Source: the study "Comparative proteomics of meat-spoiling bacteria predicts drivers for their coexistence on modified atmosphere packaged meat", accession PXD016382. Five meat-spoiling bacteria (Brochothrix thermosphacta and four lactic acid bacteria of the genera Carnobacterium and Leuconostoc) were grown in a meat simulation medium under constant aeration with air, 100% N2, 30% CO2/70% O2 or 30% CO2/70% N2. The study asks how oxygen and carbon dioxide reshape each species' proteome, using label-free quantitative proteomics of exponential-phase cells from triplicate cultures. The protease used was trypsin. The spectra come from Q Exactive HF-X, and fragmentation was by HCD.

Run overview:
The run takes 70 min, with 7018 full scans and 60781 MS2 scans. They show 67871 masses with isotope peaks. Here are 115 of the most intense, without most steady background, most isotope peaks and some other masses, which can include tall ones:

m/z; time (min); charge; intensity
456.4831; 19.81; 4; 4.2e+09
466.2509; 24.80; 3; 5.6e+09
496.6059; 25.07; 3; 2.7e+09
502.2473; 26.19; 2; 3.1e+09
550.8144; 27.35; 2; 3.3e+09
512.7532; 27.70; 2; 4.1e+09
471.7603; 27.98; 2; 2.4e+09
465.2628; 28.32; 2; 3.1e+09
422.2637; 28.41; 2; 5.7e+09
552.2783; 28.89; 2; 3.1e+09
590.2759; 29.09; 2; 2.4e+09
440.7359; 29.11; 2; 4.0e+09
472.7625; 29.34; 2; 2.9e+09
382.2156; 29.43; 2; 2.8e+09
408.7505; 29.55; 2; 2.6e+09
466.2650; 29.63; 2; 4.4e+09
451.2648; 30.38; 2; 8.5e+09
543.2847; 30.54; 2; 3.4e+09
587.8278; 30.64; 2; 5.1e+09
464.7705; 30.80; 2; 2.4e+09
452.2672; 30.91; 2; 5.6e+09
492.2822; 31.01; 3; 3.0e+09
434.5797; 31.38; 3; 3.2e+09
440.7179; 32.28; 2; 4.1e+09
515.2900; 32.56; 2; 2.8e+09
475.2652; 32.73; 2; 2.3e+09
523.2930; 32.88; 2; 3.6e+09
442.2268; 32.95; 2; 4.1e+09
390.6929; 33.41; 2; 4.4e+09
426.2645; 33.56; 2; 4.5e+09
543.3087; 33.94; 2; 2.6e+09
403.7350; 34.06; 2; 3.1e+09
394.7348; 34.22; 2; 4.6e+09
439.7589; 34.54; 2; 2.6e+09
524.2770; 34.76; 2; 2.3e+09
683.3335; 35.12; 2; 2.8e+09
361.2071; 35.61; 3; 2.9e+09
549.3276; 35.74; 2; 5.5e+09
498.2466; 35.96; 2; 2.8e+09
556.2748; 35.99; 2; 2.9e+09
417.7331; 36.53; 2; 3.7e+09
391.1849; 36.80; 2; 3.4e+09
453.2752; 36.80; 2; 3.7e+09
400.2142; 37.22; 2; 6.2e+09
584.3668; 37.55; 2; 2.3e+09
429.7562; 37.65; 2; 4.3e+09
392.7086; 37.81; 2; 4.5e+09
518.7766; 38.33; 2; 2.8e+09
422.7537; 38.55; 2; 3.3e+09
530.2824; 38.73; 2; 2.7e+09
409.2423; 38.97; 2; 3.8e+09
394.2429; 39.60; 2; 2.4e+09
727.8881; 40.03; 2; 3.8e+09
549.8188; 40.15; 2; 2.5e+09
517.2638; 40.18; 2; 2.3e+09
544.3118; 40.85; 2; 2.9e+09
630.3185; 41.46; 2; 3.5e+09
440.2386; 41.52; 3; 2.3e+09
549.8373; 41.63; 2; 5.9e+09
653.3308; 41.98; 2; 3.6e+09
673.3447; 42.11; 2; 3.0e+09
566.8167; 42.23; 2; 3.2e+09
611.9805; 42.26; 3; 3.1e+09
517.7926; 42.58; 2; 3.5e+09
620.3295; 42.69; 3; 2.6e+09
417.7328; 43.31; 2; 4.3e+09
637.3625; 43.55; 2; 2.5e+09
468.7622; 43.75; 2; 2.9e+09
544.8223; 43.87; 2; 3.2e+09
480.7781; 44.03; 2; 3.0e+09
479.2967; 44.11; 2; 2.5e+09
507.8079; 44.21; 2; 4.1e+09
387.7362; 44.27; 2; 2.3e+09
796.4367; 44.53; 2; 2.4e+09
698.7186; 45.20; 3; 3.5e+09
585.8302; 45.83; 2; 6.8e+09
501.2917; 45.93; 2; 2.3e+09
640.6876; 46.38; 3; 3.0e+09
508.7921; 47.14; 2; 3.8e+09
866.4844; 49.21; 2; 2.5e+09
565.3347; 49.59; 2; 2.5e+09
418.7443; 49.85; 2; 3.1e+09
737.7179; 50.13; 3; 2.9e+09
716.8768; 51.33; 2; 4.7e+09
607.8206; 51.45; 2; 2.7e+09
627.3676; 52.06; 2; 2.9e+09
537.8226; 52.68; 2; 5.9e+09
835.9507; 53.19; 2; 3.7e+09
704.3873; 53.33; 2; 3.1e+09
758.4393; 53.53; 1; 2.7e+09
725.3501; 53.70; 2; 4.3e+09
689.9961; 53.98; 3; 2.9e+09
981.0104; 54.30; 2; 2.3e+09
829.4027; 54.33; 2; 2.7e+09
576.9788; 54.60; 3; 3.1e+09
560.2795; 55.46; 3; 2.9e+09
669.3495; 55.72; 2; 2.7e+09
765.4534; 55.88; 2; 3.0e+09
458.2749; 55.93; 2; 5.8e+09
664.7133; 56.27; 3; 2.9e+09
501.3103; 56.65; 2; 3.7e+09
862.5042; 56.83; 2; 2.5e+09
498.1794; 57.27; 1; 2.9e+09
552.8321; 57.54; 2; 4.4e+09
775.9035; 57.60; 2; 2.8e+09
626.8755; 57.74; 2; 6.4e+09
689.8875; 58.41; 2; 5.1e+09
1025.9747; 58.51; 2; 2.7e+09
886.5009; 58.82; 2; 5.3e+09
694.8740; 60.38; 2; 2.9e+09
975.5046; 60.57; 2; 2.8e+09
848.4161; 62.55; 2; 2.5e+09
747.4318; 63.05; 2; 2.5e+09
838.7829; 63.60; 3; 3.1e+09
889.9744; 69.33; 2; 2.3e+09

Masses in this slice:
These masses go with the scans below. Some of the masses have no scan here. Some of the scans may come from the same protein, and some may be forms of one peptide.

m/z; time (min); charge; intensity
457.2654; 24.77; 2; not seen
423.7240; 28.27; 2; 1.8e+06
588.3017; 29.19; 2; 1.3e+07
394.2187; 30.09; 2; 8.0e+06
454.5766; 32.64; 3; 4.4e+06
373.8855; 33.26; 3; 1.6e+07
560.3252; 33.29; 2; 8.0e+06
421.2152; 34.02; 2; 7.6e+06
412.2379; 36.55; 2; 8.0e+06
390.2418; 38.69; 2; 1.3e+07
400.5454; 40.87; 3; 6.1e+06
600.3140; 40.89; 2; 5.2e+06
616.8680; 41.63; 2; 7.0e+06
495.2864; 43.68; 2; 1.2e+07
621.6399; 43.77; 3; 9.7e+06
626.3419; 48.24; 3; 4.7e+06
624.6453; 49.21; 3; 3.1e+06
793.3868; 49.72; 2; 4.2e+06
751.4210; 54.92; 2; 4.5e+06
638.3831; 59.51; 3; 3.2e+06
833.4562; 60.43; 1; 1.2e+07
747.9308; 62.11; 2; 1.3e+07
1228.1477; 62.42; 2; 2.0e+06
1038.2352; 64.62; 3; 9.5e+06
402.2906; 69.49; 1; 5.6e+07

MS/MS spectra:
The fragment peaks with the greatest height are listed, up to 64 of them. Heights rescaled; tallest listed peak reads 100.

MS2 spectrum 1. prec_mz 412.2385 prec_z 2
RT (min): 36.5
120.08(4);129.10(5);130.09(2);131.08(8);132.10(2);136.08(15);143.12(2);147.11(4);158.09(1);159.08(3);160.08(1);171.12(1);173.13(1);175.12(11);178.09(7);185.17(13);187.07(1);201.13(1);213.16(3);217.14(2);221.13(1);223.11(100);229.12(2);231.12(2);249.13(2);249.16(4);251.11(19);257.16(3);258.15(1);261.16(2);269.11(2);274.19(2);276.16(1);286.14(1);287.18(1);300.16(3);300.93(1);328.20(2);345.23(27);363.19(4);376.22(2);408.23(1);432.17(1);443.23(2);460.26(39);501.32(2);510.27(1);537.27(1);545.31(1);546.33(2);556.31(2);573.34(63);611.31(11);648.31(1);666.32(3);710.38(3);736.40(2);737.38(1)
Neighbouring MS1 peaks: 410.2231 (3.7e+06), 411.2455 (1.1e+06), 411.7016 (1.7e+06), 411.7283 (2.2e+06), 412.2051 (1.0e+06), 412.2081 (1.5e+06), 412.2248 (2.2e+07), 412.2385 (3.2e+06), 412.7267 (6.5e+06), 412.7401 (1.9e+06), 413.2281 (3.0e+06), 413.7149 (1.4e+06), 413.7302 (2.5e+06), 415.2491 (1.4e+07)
Peak labels: 120.08 imm. F, 129.10 y1-H2O, 130.09 y1-NH3, 147.11 y1, 185.17 a2, 213.16 b2, 258.15 y2-H2O, 276.16 y2, 363.19 y3, 510.27 y4, 611.31 y5, 710.38 y6
Top hit: LVTFSEK
Estimated confidence: fairly high
Other candidates: none found

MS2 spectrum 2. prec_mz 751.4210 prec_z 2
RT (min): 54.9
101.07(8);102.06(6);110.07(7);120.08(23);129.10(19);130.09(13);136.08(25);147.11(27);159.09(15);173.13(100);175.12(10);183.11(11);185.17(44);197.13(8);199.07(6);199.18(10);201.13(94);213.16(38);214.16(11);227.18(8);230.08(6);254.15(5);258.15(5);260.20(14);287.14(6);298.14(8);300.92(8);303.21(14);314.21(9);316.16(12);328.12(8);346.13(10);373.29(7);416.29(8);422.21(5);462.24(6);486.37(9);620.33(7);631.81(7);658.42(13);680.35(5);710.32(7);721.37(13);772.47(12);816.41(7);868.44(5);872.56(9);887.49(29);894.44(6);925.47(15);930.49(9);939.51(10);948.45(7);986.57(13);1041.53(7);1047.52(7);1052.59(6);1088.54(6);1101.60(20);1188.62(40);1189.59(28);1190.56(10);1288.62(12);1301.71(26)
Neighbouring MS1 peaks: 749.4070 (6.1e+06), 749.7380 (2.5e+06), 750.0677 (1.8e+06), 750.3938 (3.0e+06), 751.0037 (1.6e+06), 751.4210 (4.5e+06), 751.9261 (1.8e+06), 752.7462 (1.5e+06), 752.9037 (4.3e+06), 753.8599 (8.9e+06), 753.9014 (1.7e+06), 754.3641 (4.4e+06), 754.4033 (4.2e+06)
Peak labels: 129.10 y1-H2O, 130.09 y1-NH3, 147.11 y1, 173.13 a2, 183.11 b2-H2O, 185.17 internal VL-CO, 199.18 internal LL-CO, 201.13 b2, 213.16 internal VL, 227.18 internal LL, 230.08 internal DN, 260.20 y2, 298.14 internal LSD-H2O, 314.21 b3, 316.16 internal LSD, 373.29 y3, 486.37 y4, 658.42 y6, 772.47 y7, 887.49 y8, 986.57 y9, 1101.60 y10, 1188.62 y11, 1301.71 y12
Top hit: TVLSDVDNGDLLLK
Estimated confidence: high
Other candidates: none found

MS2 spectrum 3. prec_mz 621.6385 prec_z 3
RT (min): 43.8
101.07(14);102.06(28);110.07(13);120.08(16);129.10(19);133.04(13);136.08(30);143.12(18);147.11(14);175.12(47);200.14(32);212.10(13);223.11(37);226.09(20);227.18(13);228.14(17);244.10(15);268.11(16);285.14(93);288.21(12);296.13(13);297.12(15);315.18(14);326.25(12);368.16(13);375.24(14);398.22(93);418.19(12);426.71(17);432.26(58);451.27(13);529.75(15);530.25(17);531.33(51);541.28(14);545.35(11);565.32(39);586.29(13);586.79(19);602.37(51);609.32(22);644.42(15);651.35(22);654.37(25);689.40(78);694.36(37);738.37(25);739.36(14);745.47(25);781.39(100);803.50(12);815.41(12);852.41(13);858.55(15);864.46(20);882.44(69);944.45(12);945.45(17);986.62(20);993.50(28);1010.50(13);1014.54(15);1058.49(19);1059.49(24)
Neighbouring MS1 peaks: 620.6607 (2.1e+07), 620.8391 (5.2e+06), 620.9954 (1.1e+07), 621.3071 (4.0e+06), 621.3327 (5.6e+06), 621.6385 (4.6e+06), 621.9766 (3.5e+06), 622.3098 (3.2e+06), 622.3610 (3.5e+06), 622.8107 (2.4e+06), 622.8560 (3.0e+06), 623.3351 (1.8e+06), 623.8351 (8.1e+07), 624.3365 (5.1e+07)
Peak labels: 101.07 imm. Q, 102.06 imm. E, 110.07 imm. H, 120.08 imm. F, 136.08 imm. Y, 175.12 y1, 212.10 internal PN, 226.09 internal NE-H2O, 244.10 internal NE, 285.14 b2, 288.21 y2, 398.22 b3, 418.19 b7-NH3++, 426.71 b7++, 451.27 y3, 565.32 y4, 609.32 b5, 694.36 y5, 738.37 b6, 781.39 y6, 852.41 b7, 882.44 y7, 1010.50 y8
Top hit: FHLPNENQTSENYLR picked at isotope +1
Estimated confidence: high
Other candidates: none found

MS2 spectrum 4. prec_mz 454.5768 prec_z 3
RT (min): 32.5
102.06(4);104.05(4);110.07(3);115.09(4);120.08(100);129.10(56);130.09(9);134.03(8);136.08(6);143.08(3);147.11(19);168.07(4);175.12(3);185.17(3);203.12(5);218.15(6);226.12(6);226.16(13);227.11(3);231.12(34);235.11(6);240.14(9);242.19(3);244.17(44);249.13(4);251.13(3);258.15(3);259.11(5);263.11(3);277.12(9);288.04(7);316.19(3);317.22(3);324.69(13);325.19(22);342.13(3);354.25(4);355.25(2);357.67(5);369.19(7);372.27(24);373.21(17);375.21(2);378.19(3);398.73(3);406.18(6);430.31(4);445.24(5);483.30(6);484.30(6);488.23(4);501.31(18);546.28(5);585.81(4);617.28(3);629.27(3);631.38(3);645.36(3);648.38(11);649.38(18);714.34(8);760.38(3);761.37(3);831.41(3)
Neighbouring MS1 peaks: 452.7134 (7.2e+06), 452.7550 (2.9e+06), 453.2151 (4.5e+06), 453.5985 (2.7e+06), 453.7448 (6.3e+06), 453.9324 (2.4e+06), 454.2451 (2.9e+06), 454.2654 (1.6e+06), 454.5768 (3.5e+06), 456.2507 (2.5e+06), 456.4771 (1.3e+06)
Peak labels: -
Top hit: no confident match

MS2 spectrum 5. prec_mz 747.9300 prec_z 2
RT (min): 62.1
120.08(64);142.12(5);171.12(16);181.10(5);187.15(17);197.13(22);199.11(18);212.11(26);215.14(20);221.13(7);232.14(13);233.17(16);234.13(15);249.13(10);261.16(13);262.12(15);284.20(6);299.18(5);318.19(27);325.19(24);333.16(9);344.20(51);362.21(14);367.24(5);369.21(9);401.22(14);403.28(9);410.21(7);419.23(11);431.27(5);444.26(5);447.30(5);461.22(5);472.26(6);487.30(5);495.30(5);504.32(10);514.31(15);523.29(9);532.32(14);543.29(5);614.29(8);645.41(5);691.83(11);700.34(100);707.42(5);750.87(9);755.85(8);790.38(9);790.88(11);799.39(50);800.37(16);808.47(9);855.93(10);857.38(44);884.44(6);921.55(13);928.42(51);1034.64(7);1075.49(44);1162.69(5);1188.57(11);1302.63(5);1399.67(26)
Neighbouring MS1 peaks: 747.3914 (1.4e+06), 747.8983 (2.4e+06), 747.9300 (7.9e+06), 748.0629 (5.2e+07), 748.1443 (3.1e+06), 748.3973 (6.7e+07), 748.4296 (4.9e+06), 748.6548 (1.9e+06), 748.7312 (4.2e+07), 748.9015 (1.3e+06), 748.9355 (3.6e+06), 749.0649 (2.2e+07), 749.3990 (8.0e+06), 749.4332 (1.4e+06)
Peak labels: 120.08 imm. F, 234.13 a2, 262.12 b2, 333.16 b3, 461.22 b4, 707.42 y7, 808.47 y8, 921.55 y9, 1034.64 y10, 1162.69 y11
Top hit: NFAQILTFGTLAAK
Estimated confidence: fairly high
Other candidates: none found

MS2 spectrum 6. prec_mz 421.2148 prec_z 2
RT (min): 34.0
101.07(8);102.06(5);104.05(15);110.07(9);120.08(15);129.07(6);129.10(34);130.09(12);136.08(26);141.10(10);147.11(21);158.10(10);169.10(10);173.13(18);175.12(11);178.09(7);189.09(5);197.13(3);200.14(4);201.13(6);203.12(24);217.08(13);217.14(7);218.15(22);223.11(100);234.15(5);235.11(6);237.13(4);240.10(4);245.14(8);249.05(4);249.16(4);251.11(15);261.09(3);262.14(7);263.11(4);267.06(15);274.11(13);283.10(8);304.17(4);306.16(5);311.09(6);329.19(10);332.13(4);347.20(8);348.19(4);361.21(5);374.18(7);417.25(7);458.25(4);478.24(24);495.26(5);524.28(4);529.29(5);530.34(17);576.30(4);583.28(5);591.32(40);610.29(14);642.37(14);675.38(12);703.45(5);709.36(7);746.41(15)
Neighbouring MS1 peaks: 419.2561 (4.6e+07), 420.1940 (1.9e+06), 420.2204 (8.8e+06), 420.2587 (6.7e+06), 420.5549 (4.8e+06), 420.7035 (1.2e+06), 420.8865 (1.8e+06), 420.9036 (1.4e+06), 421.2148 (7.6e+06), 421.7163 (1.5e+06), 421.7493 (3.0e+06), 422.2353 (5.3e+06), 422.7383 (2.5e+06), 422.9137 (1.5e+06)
Peak labels: 102.06 imm. E, 104.05 imm. M, 129.10 y1-H2O, 130.09 y1-NH3, 136.08 imm. Y, 147.11 y1, 200.14 y2-H2O, 201.13 y2-NH3, 217.14 internal IM-CO, 218.15 y2, 223.11 a2, 245.14 internal IM, 251.11 b2, 261.09 internal ME, 329.19 y3-H2O, 332.13 internal MEA, 347.20 y3, 374.18 internal IME, 478.24 y4, 591.32 y5
Top hit: SYIMEAK
Estimated confidence: high
Other candidates: none found
Probably mixed in: MVDFNSK [z=2] - 234.15 y2, 348.19 y3, 495.26 y4, 610.29 y5, 709.36 y6

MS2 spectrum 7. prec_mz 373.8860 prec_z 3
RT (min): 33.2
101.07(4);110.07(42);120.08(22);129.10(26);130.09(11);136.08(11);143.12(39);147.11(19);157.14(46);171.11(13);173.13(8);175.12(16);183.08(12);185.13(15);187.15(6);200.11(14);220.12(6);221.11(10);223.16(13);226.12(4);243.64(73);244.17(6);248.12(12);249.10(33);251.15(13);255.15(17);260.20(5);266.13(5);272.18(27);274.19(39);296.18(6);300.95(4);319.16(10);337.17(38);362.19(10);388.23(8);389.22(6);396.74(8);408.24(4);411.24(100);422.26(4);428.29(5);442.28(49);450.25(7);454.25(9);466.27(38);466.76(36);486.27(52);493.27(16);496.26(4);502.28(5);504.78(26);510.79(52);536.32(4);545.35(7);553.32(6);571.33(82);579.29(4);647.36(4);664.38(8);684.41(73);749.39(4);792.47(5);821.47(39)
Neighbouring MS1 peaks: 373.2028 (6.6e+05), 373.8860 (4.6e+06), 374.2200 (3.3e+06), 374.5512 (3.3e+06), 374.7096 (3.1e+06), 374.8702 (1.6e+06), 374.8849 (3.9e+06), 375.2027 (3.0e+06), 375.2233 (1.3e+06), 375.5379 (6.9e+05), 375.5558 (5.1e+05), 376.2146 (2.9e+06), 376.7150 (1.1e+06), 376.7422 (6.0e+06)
Peak labels: 101.07 imm. Q, 110.07 imm. H, 143.12 a2, 171.11 b2, 175.12 y1, 200.11 internal AQ, 223.16 internal HI-CO, 251.15 internal HI, 255.15 y2-NH3, 266.13 internal QH, 272.18 y2, 337.17 internal AQH, 411.24 y7++, 442.28 y4, 450.25 internal AQHI, 466.27 y8-H2O++, 466.76 y8-NH3++, 502.28 y9-NH3++, 510.79 y9++, 553.32 y5-H2O, 571.33 y5, 684.41 y6, 821.47 y7
Top hit: VAQHIEGLPR
Estimated confidence: high
Other candidates: none found

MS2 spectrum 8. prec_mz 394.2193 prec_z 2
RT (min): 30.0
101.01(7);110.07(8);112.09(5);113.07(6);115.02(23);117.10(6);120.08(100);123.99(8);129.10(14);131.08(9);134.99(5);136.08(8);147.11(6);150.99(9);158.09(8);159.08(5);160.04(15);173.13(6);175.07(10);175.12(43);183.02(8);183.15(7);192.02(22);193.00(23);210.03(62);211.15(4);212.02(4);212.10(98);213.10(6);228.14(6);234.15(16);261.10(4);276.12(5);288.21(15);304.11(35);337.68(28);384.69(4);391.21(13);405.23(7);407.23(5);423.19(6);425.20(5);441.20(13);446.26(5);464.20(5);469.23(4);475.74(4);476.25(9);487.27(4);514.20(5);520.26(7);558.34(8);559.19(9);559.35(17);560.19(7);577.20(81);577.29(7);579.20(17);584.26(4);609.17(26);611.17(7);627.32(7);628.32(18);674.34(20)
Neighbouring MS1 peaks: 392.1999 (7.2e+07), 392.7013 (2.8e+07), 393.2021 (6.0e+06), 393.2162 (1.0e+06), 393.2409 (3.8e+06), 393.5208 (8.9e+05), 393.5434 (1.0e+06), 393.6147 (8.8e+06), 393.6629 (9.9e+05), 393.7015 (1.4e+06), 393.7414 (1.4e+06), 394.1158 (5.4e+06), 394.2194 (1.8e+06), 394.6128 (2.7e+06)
Peak labels: 129.10 y1-H2O, 147.11 y1, 183.15 a2, 211.15 b2, 234.15 y2, 337.68 y6++, 464.20 y4, 577.29 y5, 674.34 y6
Top hit: IPLDDSK
Estimated confidence: fairly high
Other candidates: none found

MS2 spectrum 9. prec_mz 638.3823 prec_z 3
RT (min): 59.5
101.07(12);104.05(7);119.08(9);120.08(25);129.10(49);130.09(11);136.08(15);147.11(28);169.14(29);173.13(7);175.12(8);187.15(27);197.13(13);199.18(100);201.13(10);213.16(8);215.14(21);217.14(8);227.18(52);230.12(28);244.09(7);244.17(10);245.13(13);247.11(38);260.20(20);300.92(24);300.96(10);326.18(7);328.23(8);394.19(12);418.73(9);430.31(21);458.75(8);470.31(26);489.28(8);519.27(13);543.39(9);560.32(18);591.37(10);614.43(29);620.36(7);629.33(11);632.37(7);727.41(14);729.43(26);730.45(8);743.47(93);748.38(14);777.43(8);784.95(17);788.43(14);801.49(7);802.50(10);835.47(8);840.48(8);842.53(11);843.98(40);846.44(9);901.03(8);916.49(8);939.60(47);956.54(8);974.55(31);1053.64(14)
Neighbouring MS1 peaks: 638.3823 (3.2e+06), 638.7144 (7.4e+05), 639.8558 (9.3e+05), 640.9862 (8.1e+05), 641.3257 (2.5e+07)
Peak labels: 101.07 imm. Q, 120.08 imm. F, 129.10 y1-H2O, 130.09 y1-NH3, 147.11 y1, 169.14 internal PV-CO, 187.15 y3++, 197.13 internal PV, 199.18 a2, 215.14 internal LT, 227.18 b2, 230.12 internal TQ, 260.20 y2, 326.18 internal PVE, 328.23 b3, 430.31 y4, 470.31 y9++, 543.39 y5, 591.37 y11++, 614.43 y6, 729.43 y13++, 743.47 y7, 784.95 y14-NH3++, 835.47 y15-NH3++, 843.98 y15++, 939.60 y9, 956.54 b8-H2O, 974.55 b8, 1053.64 y10
Top hit: LLTQFEKNPVEALGLLK
Estimated confidence: high
Other candidates: none found

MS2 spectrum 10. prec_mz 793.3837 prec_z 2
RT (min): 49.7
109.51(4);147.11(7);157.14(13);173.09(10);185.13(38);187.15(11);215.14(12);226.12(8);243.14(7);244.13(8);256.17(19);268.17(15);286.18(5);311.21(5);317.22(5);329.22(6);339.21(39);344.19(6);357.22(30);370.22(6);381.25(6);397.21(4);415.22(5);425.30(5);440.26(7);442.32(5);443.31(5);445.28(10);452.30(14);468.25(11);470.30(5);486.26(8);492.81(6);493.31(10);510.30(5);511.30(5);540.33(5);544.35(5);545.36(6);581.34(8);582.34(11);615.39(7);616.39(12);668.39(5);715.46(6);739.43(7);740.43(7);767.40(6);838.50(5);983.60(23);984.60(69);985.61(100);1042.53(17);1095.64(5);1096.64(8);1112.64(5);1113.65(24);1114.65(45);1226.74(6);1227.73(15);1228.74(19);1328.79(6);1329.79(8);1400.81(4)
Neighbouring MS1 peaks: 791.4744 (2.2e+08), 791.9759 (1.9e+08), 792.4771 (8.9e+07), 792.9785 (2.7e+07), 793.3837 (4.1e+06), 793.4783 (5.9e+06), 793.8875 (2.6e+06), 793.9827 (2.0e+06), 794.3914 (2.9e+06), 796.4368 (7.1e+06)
Peak labels: 147.11 y1, 317.22 y3, 767.40 y7, 1042.53 y9
Top hit: GDTNGVFQFESSGIK
Estimated confidence: fairly high
Other candidates: none found

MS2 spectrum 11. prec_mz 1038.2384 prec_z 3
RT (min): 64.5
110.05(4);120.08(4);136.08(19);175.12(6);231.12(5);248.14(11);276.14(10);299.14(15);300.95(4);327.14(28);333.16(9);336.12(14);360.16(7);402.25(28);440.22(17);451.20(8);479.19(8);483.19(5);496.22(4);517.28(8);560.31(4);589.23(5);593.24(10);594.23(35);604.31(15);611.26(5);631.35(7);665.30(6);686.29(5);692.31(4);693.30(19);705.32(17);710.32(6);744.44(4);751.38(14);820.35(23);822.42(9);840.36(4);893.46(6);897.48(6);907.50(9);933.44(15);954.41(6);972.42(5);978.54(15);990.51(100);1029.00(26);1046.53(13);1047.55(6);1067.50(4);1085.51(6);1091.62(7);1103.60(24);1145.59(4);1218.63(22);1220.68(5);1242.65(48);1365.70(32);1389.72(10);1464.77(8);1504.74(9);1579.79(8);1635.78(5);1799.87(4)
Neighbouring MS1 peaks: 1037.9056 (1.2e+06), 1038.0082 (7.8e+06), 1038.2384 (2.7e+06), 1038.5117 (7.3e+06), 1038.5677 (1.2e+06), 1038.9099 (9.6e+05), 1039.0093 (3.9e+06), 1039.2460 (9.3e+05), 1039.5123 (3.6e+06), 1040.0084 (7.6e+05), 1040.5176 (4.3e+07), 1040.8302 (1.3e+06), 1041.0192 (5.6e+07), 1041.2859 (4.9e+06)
Peak labels: 120.08 imm. F, 136.08 imm. Y, 560.31 y5, 631.35 y6, 744.44 y7, 897.48 b16++, 907.50 y8, 978.54 y9, 1091.62 y10
Top hit: LLAQQVGTHVLQDFNEVQIAYLANDALK picked at isotope +1
Estimated confidence: low
Other candidates: LLAQQVGTHVLQDFDEVQIAYLANDALK (very low)

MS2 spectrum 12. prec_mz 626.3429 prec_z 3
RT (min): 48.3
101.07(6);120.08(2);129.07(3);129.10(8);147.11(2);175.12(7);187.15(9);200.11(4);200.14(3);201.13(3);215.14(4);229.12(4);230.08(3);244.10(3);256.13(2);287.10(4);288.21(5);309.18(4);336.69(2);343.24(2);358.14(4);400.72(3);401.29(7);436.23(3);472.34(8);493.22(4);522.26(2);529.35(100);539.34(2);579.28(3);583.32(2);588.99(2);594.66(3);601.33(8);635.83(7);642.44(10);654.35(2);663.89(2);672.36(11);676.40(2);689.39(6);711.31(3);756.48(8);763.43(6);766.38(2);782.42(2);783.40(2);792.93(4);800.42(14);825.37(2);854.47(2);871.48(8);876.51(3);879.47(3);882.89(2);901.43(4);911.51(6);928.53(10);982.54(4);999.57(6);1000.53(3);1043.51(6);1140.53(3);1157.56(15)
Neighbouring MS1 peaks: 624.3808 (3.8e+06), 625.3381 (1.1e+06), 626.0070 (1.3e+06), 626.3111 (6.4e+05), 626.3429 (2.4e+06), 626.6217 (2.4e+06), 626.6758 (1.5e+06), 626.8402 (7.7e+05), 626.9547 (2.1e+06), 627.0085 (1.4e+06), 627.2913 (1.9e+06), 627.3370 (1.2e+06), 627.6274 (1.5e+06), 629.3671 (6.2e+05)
Peak labels: 129.10 y1-H2O, 147.11 y1, 187.15 y3++, 676.40 y6, 763.43 y7, 876.51 y8, 901.43 b9
Top hit: NYSTHAAGVVLSSESLIK picked at isotope +1
Estimated confidence: medium
Other candidates: none found

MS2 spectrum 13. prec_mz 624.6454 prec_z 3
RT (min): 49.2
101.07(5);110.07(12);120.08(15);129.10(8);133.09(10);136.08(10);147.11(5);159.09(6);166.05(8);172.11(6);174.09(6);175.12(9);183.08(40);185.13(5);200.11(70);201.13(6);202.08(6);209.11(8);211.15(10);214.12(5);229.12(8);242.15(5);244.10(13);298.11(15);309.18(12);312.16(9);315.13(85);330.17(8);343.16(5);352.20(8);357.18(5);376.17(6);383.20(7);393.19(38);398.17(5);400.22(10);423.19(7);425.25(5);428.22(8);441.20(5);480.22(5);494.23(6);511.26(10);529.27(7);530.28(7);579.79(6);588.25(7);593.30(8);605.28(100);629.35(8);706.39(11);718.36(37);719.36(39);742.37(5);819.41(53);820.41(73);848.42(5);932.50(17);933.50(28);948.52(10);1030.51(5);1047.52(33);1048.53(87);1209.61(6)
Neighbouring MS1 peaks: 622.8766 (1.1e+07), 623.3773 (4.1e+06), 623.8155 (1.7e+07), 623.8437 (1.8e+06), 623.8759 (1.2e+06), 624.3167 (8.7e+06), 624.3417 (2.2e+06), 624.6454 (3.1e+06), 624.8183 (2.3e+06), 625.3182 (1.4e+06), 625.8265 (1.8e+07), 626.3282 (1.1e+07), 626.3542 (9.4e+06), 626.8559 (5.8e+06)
Peak labels: 101.07 imm. Q, 159.09 imm. W, 175.12 y1, 242.15 b2, 579.79 y9++, 629.35 y5, 742.37 y12++
Top hit: IQM(ox)PDIDIDWPDNKR
Estimated confidence: fairly high
Other candidates: none found

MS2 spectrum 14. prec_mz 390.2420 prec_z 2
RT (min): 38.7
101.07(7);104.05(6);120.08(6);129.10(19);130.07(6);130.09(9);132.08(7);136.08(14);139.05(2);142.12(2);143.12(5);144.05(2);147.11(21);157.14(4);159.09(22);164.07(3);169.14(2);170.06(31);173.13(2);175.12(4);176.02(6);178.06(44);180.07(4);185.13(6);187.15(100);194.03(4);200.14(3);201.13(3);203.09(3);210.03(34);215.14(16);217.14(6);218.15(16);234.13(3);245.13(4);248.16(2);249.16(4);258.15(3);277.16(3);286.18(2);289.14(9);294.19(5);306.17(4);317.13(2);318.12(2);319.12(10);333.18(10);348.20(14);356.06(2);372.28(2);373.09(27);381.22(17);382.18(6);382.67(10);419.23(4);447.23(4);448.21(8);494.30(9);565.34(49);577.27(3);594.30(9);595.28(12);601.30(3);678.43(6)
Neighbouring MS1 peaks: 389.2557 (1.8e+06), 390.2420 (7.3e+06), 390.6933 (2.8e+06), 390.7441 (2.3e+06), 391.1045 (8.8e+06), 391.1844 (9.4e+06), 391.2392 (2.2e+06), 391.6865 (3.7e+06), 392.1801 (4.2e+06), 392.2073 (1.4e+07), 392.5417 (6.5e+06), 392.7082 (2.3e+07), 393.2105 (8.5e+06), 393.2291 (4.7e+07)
Peak labels: 129.10 y1-H2O, 130.09 y1-NH3, 136.08 imm. Y, 147.11 y1, 187.15 a2, 200.14 y2-H2O, 201.13 y2-NH3, 215.14 b2, 218.15 y2, 286.18 b3, 348.20 internal ALY, 381.22 y3, 419.23 internal ALYA, 494.30 y4, 565.34 y5, 678.43 y6
Top hit: TLALYAK
Estimated confidence: high
Other candidates: none found

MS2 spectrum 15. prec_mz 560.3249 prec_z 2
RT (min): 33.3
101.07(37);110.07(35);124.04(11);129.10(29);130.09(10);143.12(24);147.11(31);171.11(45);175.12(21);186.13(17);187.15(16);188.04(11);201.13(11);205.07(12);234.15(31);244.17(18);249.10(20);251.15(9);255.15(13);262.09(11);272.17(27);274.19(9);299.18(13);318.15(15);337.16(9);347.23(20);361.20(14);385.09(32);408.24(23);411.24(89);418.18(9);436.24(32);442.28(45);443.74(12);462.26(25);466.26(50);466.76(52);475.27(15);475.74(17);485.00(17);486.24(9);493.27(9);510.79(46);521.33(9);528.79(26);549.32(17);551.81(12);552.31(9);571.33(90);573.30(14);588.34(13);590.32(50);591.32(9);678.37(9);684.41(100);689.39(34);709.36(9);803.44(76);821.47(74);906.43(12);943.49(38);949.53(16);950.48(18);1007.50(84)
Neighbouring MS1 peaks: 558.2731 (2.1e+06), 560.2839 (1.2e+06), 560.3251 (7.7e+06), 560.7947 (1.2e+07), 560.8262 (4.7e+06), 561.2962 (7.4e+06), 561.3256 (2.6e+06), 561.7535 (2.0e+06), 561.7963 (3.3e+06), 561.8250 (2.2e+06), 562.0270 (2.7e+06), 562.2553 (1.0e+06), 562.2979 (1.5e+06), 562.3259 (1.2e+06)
The same neutral mass as scan 7, in a different charge state and at about the same time. Shared peaks include scan 7's y1, y2, y4, y5, y6, y7, y7++ and y9++.
Peak labels: 101.07 imm. Q, 110.07 imm. H, 143.12 a2, 171.11 b2, 175.12 y1, 251.15 internal HI, 255.15 y2-NH3, 272.17 y2, 299.18 b3, 337.16 internal AQH, 408.24 a4, 411.24 y7++, 436.24 b4, 442.28 y4, 466.26 y8-H2O++, 466.76 y8-NH3++, 475.27 y8++, 510.79 y9++, 521.33 a5, 549.32 b5, 551.81 p-NH3++, 571.33 y5, 678.37 b6, 684.41 y6, 821.47 y7, 949.53 y8
Top hit: VAQHIEGLPR
Estimated confidence: high
Other candidates: none found

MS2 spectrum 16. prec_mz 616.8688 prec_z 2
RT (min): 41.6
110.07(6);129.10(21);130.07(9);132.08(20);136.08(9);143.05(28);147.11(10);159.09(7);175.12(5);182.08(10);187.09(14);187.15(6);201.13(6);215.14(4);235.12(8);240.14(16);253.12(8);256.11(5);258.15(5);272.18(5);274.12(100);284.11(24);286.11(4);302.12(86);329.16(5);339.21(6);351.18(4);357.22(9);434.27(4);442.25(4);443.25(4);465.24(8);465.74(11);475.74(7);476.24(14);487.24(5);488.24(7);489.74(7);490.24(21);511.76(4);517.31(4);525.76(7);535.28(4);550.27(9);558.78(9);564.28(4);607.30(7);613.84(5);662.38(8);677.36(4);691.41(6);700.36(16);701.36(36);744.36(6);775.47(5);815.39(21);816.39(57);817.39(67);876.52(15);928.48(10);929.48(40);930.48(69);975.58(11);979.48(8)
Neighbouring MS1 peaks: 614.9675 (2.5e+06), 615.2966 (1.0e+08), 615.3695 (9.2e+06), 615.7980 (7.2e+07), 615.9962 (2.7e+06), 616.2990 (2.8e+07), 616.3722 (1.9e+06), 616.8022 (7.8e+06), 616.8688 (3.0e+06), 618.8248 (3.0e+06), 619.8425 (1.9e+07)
Peak labels: 129.10 y1-H2O, 147.11 y1, 240.14 b2-H2O, 258.15 b2, 357.22 b3, 434.27 y4, 662.38 y6, 775.47 y7, 876.52 y8, 975.58 y9
Top hit: EKVTILDSSLK
Estimated confidence: fairly high
Other candidates: none found

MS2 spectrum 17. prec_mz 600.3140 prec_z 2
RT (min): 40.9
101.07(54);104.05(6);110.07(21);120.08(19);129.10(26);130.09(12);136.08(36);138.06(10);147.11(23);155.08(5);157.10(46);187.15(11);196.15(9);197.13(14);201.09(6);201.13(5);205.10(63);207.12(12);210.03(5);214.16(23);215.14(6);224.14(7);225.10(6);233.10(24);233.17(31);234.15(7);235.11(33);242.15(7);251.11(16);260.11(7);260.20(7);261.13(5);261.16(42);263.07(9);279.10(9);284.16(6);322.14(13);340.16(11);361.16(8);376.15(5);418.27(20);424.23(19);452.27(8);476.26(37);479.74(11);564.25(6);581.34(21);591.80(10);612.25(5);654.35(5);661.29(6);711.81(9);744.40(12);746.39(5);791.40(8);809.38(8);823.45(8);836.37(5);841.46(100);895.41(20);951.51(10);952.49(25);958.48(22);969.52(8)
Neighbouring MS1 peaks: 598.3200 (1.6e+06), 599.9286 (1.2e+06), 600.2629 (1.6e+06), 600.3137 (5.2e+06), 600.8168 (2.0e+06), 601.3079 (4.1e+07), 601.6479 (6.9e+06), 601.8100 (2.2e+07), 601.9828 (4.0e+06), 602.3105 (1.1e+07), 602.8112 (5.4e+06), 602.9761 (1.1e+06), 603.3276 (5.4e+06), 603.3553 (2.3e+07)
Peak labels: 101.07 a1, 110.07 imm. H, 120.08 imm. F, 129.10 y1-H2O, 130.09 y1-NH3, 147.11 y1, 214.16 a2, 224.14 b2-H2O, 234.15 y2, 242.15 b2, 479.74 y8++, 591.80 p-NH3++, 612.25 internal PDHFD, 746.39 y6, 836.37 b7-NH3, 958.48 y8
Top hit: QLPDHFDISK
Estimated confidence: fairly high
Other candidates: none found

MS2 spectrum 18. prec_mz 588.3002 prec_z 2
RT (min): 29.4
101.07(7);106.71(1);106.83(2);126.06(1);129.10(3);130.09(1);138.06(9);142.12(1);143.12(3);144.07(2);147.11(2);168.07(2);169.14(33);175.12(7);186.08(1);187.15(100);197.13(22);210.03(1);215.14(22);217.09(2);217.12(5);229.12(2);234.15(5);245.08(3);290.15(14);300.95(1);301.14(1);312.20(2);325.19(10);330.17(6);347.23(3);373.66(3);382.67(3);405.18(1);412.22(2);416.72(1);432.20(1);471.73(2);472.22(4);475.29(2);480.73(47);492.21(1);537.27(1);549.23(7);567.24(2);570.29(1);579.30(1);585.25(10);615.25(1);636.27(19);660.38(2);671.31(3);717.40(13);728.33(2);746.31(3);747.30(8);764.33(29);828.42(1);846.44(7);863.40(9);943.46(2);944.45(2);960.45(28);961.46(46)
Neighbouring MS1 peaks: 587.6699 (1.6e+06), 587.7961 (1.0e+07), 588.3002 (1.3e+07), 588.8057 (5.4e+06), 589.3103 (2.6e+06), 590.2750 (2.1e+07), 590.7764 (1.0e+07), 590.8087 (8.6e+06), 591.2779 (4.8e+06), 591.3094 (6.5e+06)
Peak labels: 101.07 imm. Q, 175.12 y1, 187.15 a2, 197.13 b2-H2O, 215.14 b2, 290.15 y2, 312.20 b3, 325.19 internal PVQ, 373.66 y7-H2O++, 382.67 y7++, 405.18 y3, 412.22 internal PVQS, 432.20 y8++, 471.73 y9-H2O++, 472.22 y9-NH3++, 480.73 y9++, 492.21 y4, 537.27 y10++, 549.23 y5, 636.27 y6, 746.31 y7-H2O, 747.30 y7-NH3, 764.33 y7, 863.40 y8, 960.45 y9
Top hit: TLPVQSGSDDR picked at isotope +1
Estimated confidence: high
Other candidates: none found

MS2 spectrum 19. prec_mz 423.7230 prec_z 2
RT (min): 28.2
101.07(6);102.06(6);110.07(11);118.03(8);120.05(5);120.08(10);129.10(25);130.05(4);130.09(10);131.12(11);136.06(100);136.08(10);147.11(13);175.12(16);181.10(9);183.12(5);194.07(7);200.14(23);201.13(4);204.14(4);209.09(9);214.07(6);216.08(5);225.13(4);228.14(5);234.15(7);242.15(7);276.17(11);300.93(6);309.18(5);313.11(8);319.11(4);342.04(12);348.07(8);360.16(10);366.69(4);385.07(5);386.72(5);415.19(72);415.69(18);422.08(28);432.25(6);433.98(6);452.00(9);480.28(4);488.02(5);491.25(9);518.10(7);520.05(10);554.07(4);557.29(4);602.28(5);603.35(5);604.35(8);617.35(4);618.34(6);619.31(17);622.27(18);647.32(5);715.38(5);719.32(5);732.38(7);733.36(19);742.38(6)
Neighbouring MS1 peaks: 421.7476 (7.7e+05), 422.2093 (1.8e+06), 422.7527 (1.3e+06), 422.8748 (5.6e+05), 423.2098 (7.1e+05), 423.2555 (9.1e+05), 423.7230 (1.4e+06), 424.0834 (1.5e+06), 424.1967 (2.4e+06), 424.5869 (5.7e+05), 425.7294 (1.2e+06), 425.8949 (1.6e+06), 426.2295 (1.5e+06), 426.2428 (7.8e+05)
Peak labels: 101.07 imm. Q, 175.12 y1, 200.14 a2, 228.14 b2, 491.25 y5, 602.28 y6-NH3, 619.31 y6
Top hit: NIQMGAGR
Estimated confidence: fairly high
Other candidates: none found

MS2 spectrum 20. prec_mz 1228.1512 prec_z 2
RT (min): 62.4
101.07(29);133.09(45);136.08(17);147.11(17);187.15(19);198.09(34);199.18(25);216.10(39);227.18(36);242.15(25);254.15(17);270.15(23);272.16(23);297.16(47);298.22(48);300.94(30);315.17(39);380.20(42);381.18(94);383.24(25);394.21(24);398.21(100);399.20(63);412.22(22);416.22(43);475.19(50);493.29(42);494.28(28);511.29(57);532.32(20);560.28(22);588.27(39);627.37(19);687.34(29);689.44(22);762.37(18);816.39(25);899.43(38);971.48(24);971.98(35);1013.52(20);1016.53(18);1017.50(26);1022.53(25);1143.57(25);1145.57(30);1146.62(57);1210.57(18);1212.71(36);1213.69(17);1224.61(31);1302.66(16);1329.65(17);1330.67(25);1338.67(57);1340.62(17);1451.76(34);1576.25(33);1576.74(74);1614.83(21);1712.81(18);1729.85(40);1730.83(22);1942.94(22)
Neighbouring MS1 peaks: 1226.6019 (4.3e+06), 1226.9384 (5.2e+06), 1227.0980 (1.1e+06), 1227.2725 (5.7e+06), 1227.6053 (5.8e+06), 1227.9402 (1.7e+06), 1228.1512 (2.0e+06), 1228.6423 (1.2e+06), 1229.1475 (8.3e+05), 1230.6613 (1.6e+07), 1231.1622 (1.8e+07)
Peak labels: 101.07 imm. Q, 136.08 imm. Y, 147.11 y1, 199.18 a2, 227.18 b2, 298.22 b3, 627.37 b6, 1224.61 y11, 1338.67 y12, 1451.76 y13, 1614.83 y14, 1712.81 y15-NH3, 1729.85 y15
Top hit: LIALDTVDYLNSDDAFTTQVLK
Estimated confidence: fairly high
Other candidates: none found

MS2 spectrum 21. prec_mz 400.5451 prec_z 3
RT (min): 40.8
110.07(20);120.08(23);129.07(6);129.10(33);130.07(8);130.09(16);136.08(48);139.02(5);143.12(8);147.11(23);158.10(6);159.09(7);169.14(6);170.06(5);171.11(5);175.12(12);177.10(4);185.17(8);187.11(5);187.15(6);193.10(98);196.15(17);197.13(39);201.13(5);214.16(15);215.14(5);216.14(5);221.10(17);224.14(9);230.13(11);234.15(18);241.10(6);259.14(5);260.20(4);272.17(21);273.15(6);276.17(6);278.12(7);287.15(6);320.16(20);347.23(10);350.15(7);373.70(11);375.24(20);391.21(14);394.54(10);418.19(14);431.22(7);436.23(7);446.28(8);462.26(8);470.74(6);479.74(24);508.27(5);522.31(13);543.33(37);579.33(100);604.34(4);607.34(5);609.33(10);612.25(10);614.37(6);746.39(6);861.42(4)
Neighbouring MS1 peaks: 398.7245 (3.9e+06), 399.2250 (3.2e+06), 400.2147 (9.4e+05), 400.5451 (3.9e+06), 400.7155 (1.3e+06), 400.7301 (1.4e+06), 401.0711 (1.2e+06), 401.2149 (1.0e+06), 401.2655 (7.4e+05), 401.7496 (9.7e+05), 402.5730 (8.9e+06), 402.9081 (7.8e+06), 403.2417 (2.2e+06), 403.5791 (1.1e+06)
Same neutral mass as scan 17, at another charge and at about the same time. Recurring here: scan 17's y1, y2, y6 and y8++.
Peak labels: 110.07 imm. H, 120.08 imm. F, 129.10 y1-H2O, 130.09 y1-NH3, 147.11 y1, 214.16 a2, 216.14 y2-H2O, 224.14 b2-H2O, 234.15 y2, 287.15 b5-H2O++, 320.16 y8+++, 347.23 y3, 350.15 internal PDH, 373.70 y6++, 394.54 p-H2O+++, 418.19 b7-H2O++, 431.22 y7++, 436.23 b4-H2O, 462.26 y4, 470.74 y8-H2O++, 479.74 y8++, 609.33 y5, 612.25 internal PDHFD, 746.39 y6, 861.42 y7
Top hit: QLPDHFDISK
Estimated confidence: high
Other candidates: none found

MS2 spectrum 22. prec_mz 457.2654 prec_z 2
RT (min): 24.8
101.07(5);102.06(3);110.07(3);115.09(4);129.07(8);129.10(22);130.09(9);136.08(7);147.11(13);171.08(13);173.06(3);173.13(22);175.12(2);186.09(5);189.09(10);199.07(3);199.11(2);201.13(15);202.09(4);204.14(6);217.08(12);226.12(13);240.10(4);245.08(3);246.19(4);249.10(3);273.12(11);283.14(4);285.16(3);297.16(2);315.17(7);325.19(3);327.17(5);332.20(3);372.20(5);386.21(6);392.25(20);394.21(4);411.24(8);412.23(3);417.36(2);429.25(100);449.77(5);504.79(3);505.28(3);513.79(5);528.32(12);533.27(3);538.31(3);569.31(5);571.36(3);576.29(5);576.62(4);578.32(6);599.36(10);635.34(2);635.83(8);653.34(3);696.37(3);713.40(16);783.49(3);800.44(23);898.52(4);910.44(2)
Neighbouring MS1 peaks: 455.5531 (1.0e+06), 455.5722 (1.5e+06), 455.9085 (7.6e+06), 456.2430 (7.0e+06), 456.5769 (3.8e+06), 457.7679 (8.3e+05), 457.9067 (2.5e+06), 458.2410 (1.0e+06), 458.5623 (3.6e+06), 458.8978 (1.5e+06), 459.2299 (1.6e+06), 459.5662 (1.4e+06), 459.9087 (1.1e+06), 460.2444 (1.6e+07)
Peak labels: 101.07 imm. Q, 129.10 y1-H2O, 130.09 y1-NH3, 147.11 y1, 173.13 a2, 186.09 internal NA, 201.13 b2, 202.09 internal SN, 204.14 y2, 226.12 internal PQ, 273.12 internal SNA, 283.14 internal PQG, 285.16 internal NAV, 297.16 b3-H2O, 315.17 b3, 325.19 internal VPQ, 332.20 y3, 372.20 internal SNAV, 386.21 b4, 411.24 y4-H2O, 429.25 y4, 528.32 y5, 599.36 y6, 696.37 y7-NH3, 713.40 y7, 800.44 y8
Top hit: ISNAVPQGK
Estimated confidence: high
Other candidates: none found

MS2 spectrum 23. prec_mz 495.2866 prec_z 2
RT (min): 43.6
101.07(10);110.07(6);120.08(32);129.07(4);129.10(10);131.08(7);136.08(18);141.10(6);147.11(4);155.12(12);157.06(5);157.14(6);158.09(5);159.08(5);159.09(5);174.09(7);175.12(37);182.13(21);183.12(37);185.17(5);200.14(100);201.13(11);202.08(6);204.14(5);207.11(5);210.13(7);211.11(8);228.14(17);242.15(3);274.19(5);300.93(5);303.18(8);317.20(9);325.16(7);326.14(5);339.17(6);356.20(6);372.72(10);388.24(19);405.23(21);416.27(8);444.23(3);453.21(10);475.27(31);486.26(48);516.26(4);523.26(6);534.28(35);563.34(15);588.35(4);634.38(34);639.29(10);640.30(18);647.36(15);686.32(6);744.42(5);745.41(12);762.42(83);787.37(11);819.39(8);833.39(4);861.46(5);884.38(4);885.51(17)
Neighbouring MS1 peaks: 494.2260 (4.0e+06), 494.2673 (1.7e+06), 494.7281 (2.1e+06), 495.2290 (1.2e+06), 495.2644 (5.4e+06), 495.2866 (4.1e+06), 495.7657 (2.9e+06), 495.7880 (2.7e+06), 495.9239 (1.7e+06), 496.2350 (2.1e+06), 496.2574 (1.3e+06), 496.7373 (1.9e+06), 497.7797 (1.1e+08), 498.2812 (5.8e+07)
Peak labels: 101.07 imm. Q, 120.08 imm. F, 158.09 y1-NH3, 175.12 y1, 200.14 a2, 210.13 b2-H2O, 211.11 b2-NH3, 228.14 b2, 242.15 internal IQ, 303.18 y2, 339.17 b3-NH3, 356.20 b3, 416.27 y3, 563.34 y4, 634.38 y5, 745.41 y6-NH3
Top hit: NIQAFIQR
Estimated confidence: high
Other candidates: none found
Probably mixed in: QVDLEMVR [z=2] - 274.19 y2, 405.23 y3, 534.28 y4, 647.36 y5, 861.46 y7

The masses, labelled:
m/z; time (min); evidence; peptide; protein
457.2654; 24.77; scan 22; ISNAVPQGK; DNA polymerase III subunit alpha (A0AB35G178)
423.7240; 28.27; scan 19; NIQMGAGR; DNA polymerase III subunit alpha (A0AB35G178)
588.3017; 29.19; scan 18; TLPVQSGSDDR picked at isotope +1; DNA polymerase III subunit alpha (A0AB35G178)
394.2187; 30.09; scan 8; IPLDDSK; DNA polymerase III subunit alpha (A0AB35G178)
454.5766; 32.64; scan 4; unknown; -
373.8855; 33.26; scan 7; VAQHIEGLPR; DNA polymerase III subunit alpha (A0AB35G178)
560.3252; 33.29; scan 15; VAQHIEGLPR; DNA polymerase III subunit alpha (A0AB35G178)
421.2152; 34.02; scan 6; SYIMEAK; DNA polymerase III subunit alpha (A0AB35G178)
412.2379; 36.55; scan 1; LVTFSEK; DNA polymerase III subunit alpha (A0AB35G178)
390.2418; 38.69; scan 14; TLALYAK; DNA polymerase III subunit alpha (A0AB35G178)
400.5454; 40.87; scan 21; QLPDHFDISK; DNA polymerase III subunit alpha (A0AB35G178)
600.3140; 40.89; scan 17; QLPDHFDISK; DNA polymerase III subunit alpha (A0AB35G178)
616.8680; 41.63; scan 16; EKVTILDSSLK; DNA polymerase III subunit alpha (A0AB35G178)
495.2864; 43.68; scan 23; NIQAFIQR; DNA polymerase III subunit alpha (A0AB35G178)
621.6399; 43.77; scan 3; FHLPNENQTSENYLR picked at isotope +1; DNA polymerase III subunit alpha (A0AB35G178)
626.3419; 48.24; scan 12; NYSTHAAGVVLSSESLIK picked at isotope +1 (uncertain); DNA polymerase III subunit alpha (A0AB35G178), if the peptide is right
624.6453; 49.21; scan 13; IQM(ox)PDIDIDWPDNKR; DNA polymerase III subunit alpha (A0AB35G178)
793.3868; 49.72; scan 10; GDTNGVFQFESSGIK; DNA polymerase III subunit alpha (A0AB35G178)
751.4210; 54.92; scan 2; TVLSDVDNGDLLLK; DNA polymerase III subunit alpha (A0AB35G178)
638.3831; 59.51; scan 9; LLTQFEKNPVEALGLLK; DNA polymerase III subunit alpha (A0AB35G178)
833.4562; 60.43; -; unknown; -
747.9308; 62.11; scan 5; NFAQILTFGTLAAK; DNA polymerase III subunit alpha (A0AB35G178)
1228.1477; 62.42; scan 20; LIALDTVDYLNSDDAFTTQVLK; DNA polymerase III subunit alpha (A0AB35G178)
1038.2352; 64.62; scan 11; LLAQQVGTHVLQDFNEVQIAYLANDALK picked at isotope +1 (uncertain); DNA polymerase III subunit alpha (A0AB35G178), if the peptide is right
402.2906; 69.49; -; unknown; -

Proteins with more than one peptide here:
- Scans 1, 2, 3, 5, 6, 7, 8, 9, 10, 13, 14, 15, 16, 17, 18, 19, 20, 21, 22 and 23: 18 peptides of DNA polymerase III subunit alpha (KII88_07805, A0AB35G178). These scans cover residues 173-179, 184-205, 273-287, 342-349, 384-398, 413-426, 446-454, 473-496, 515-542, 564-602, 630-637, 642-652 and 777-783 of its 1115 residues. Scans 11 and 12 may belong here too.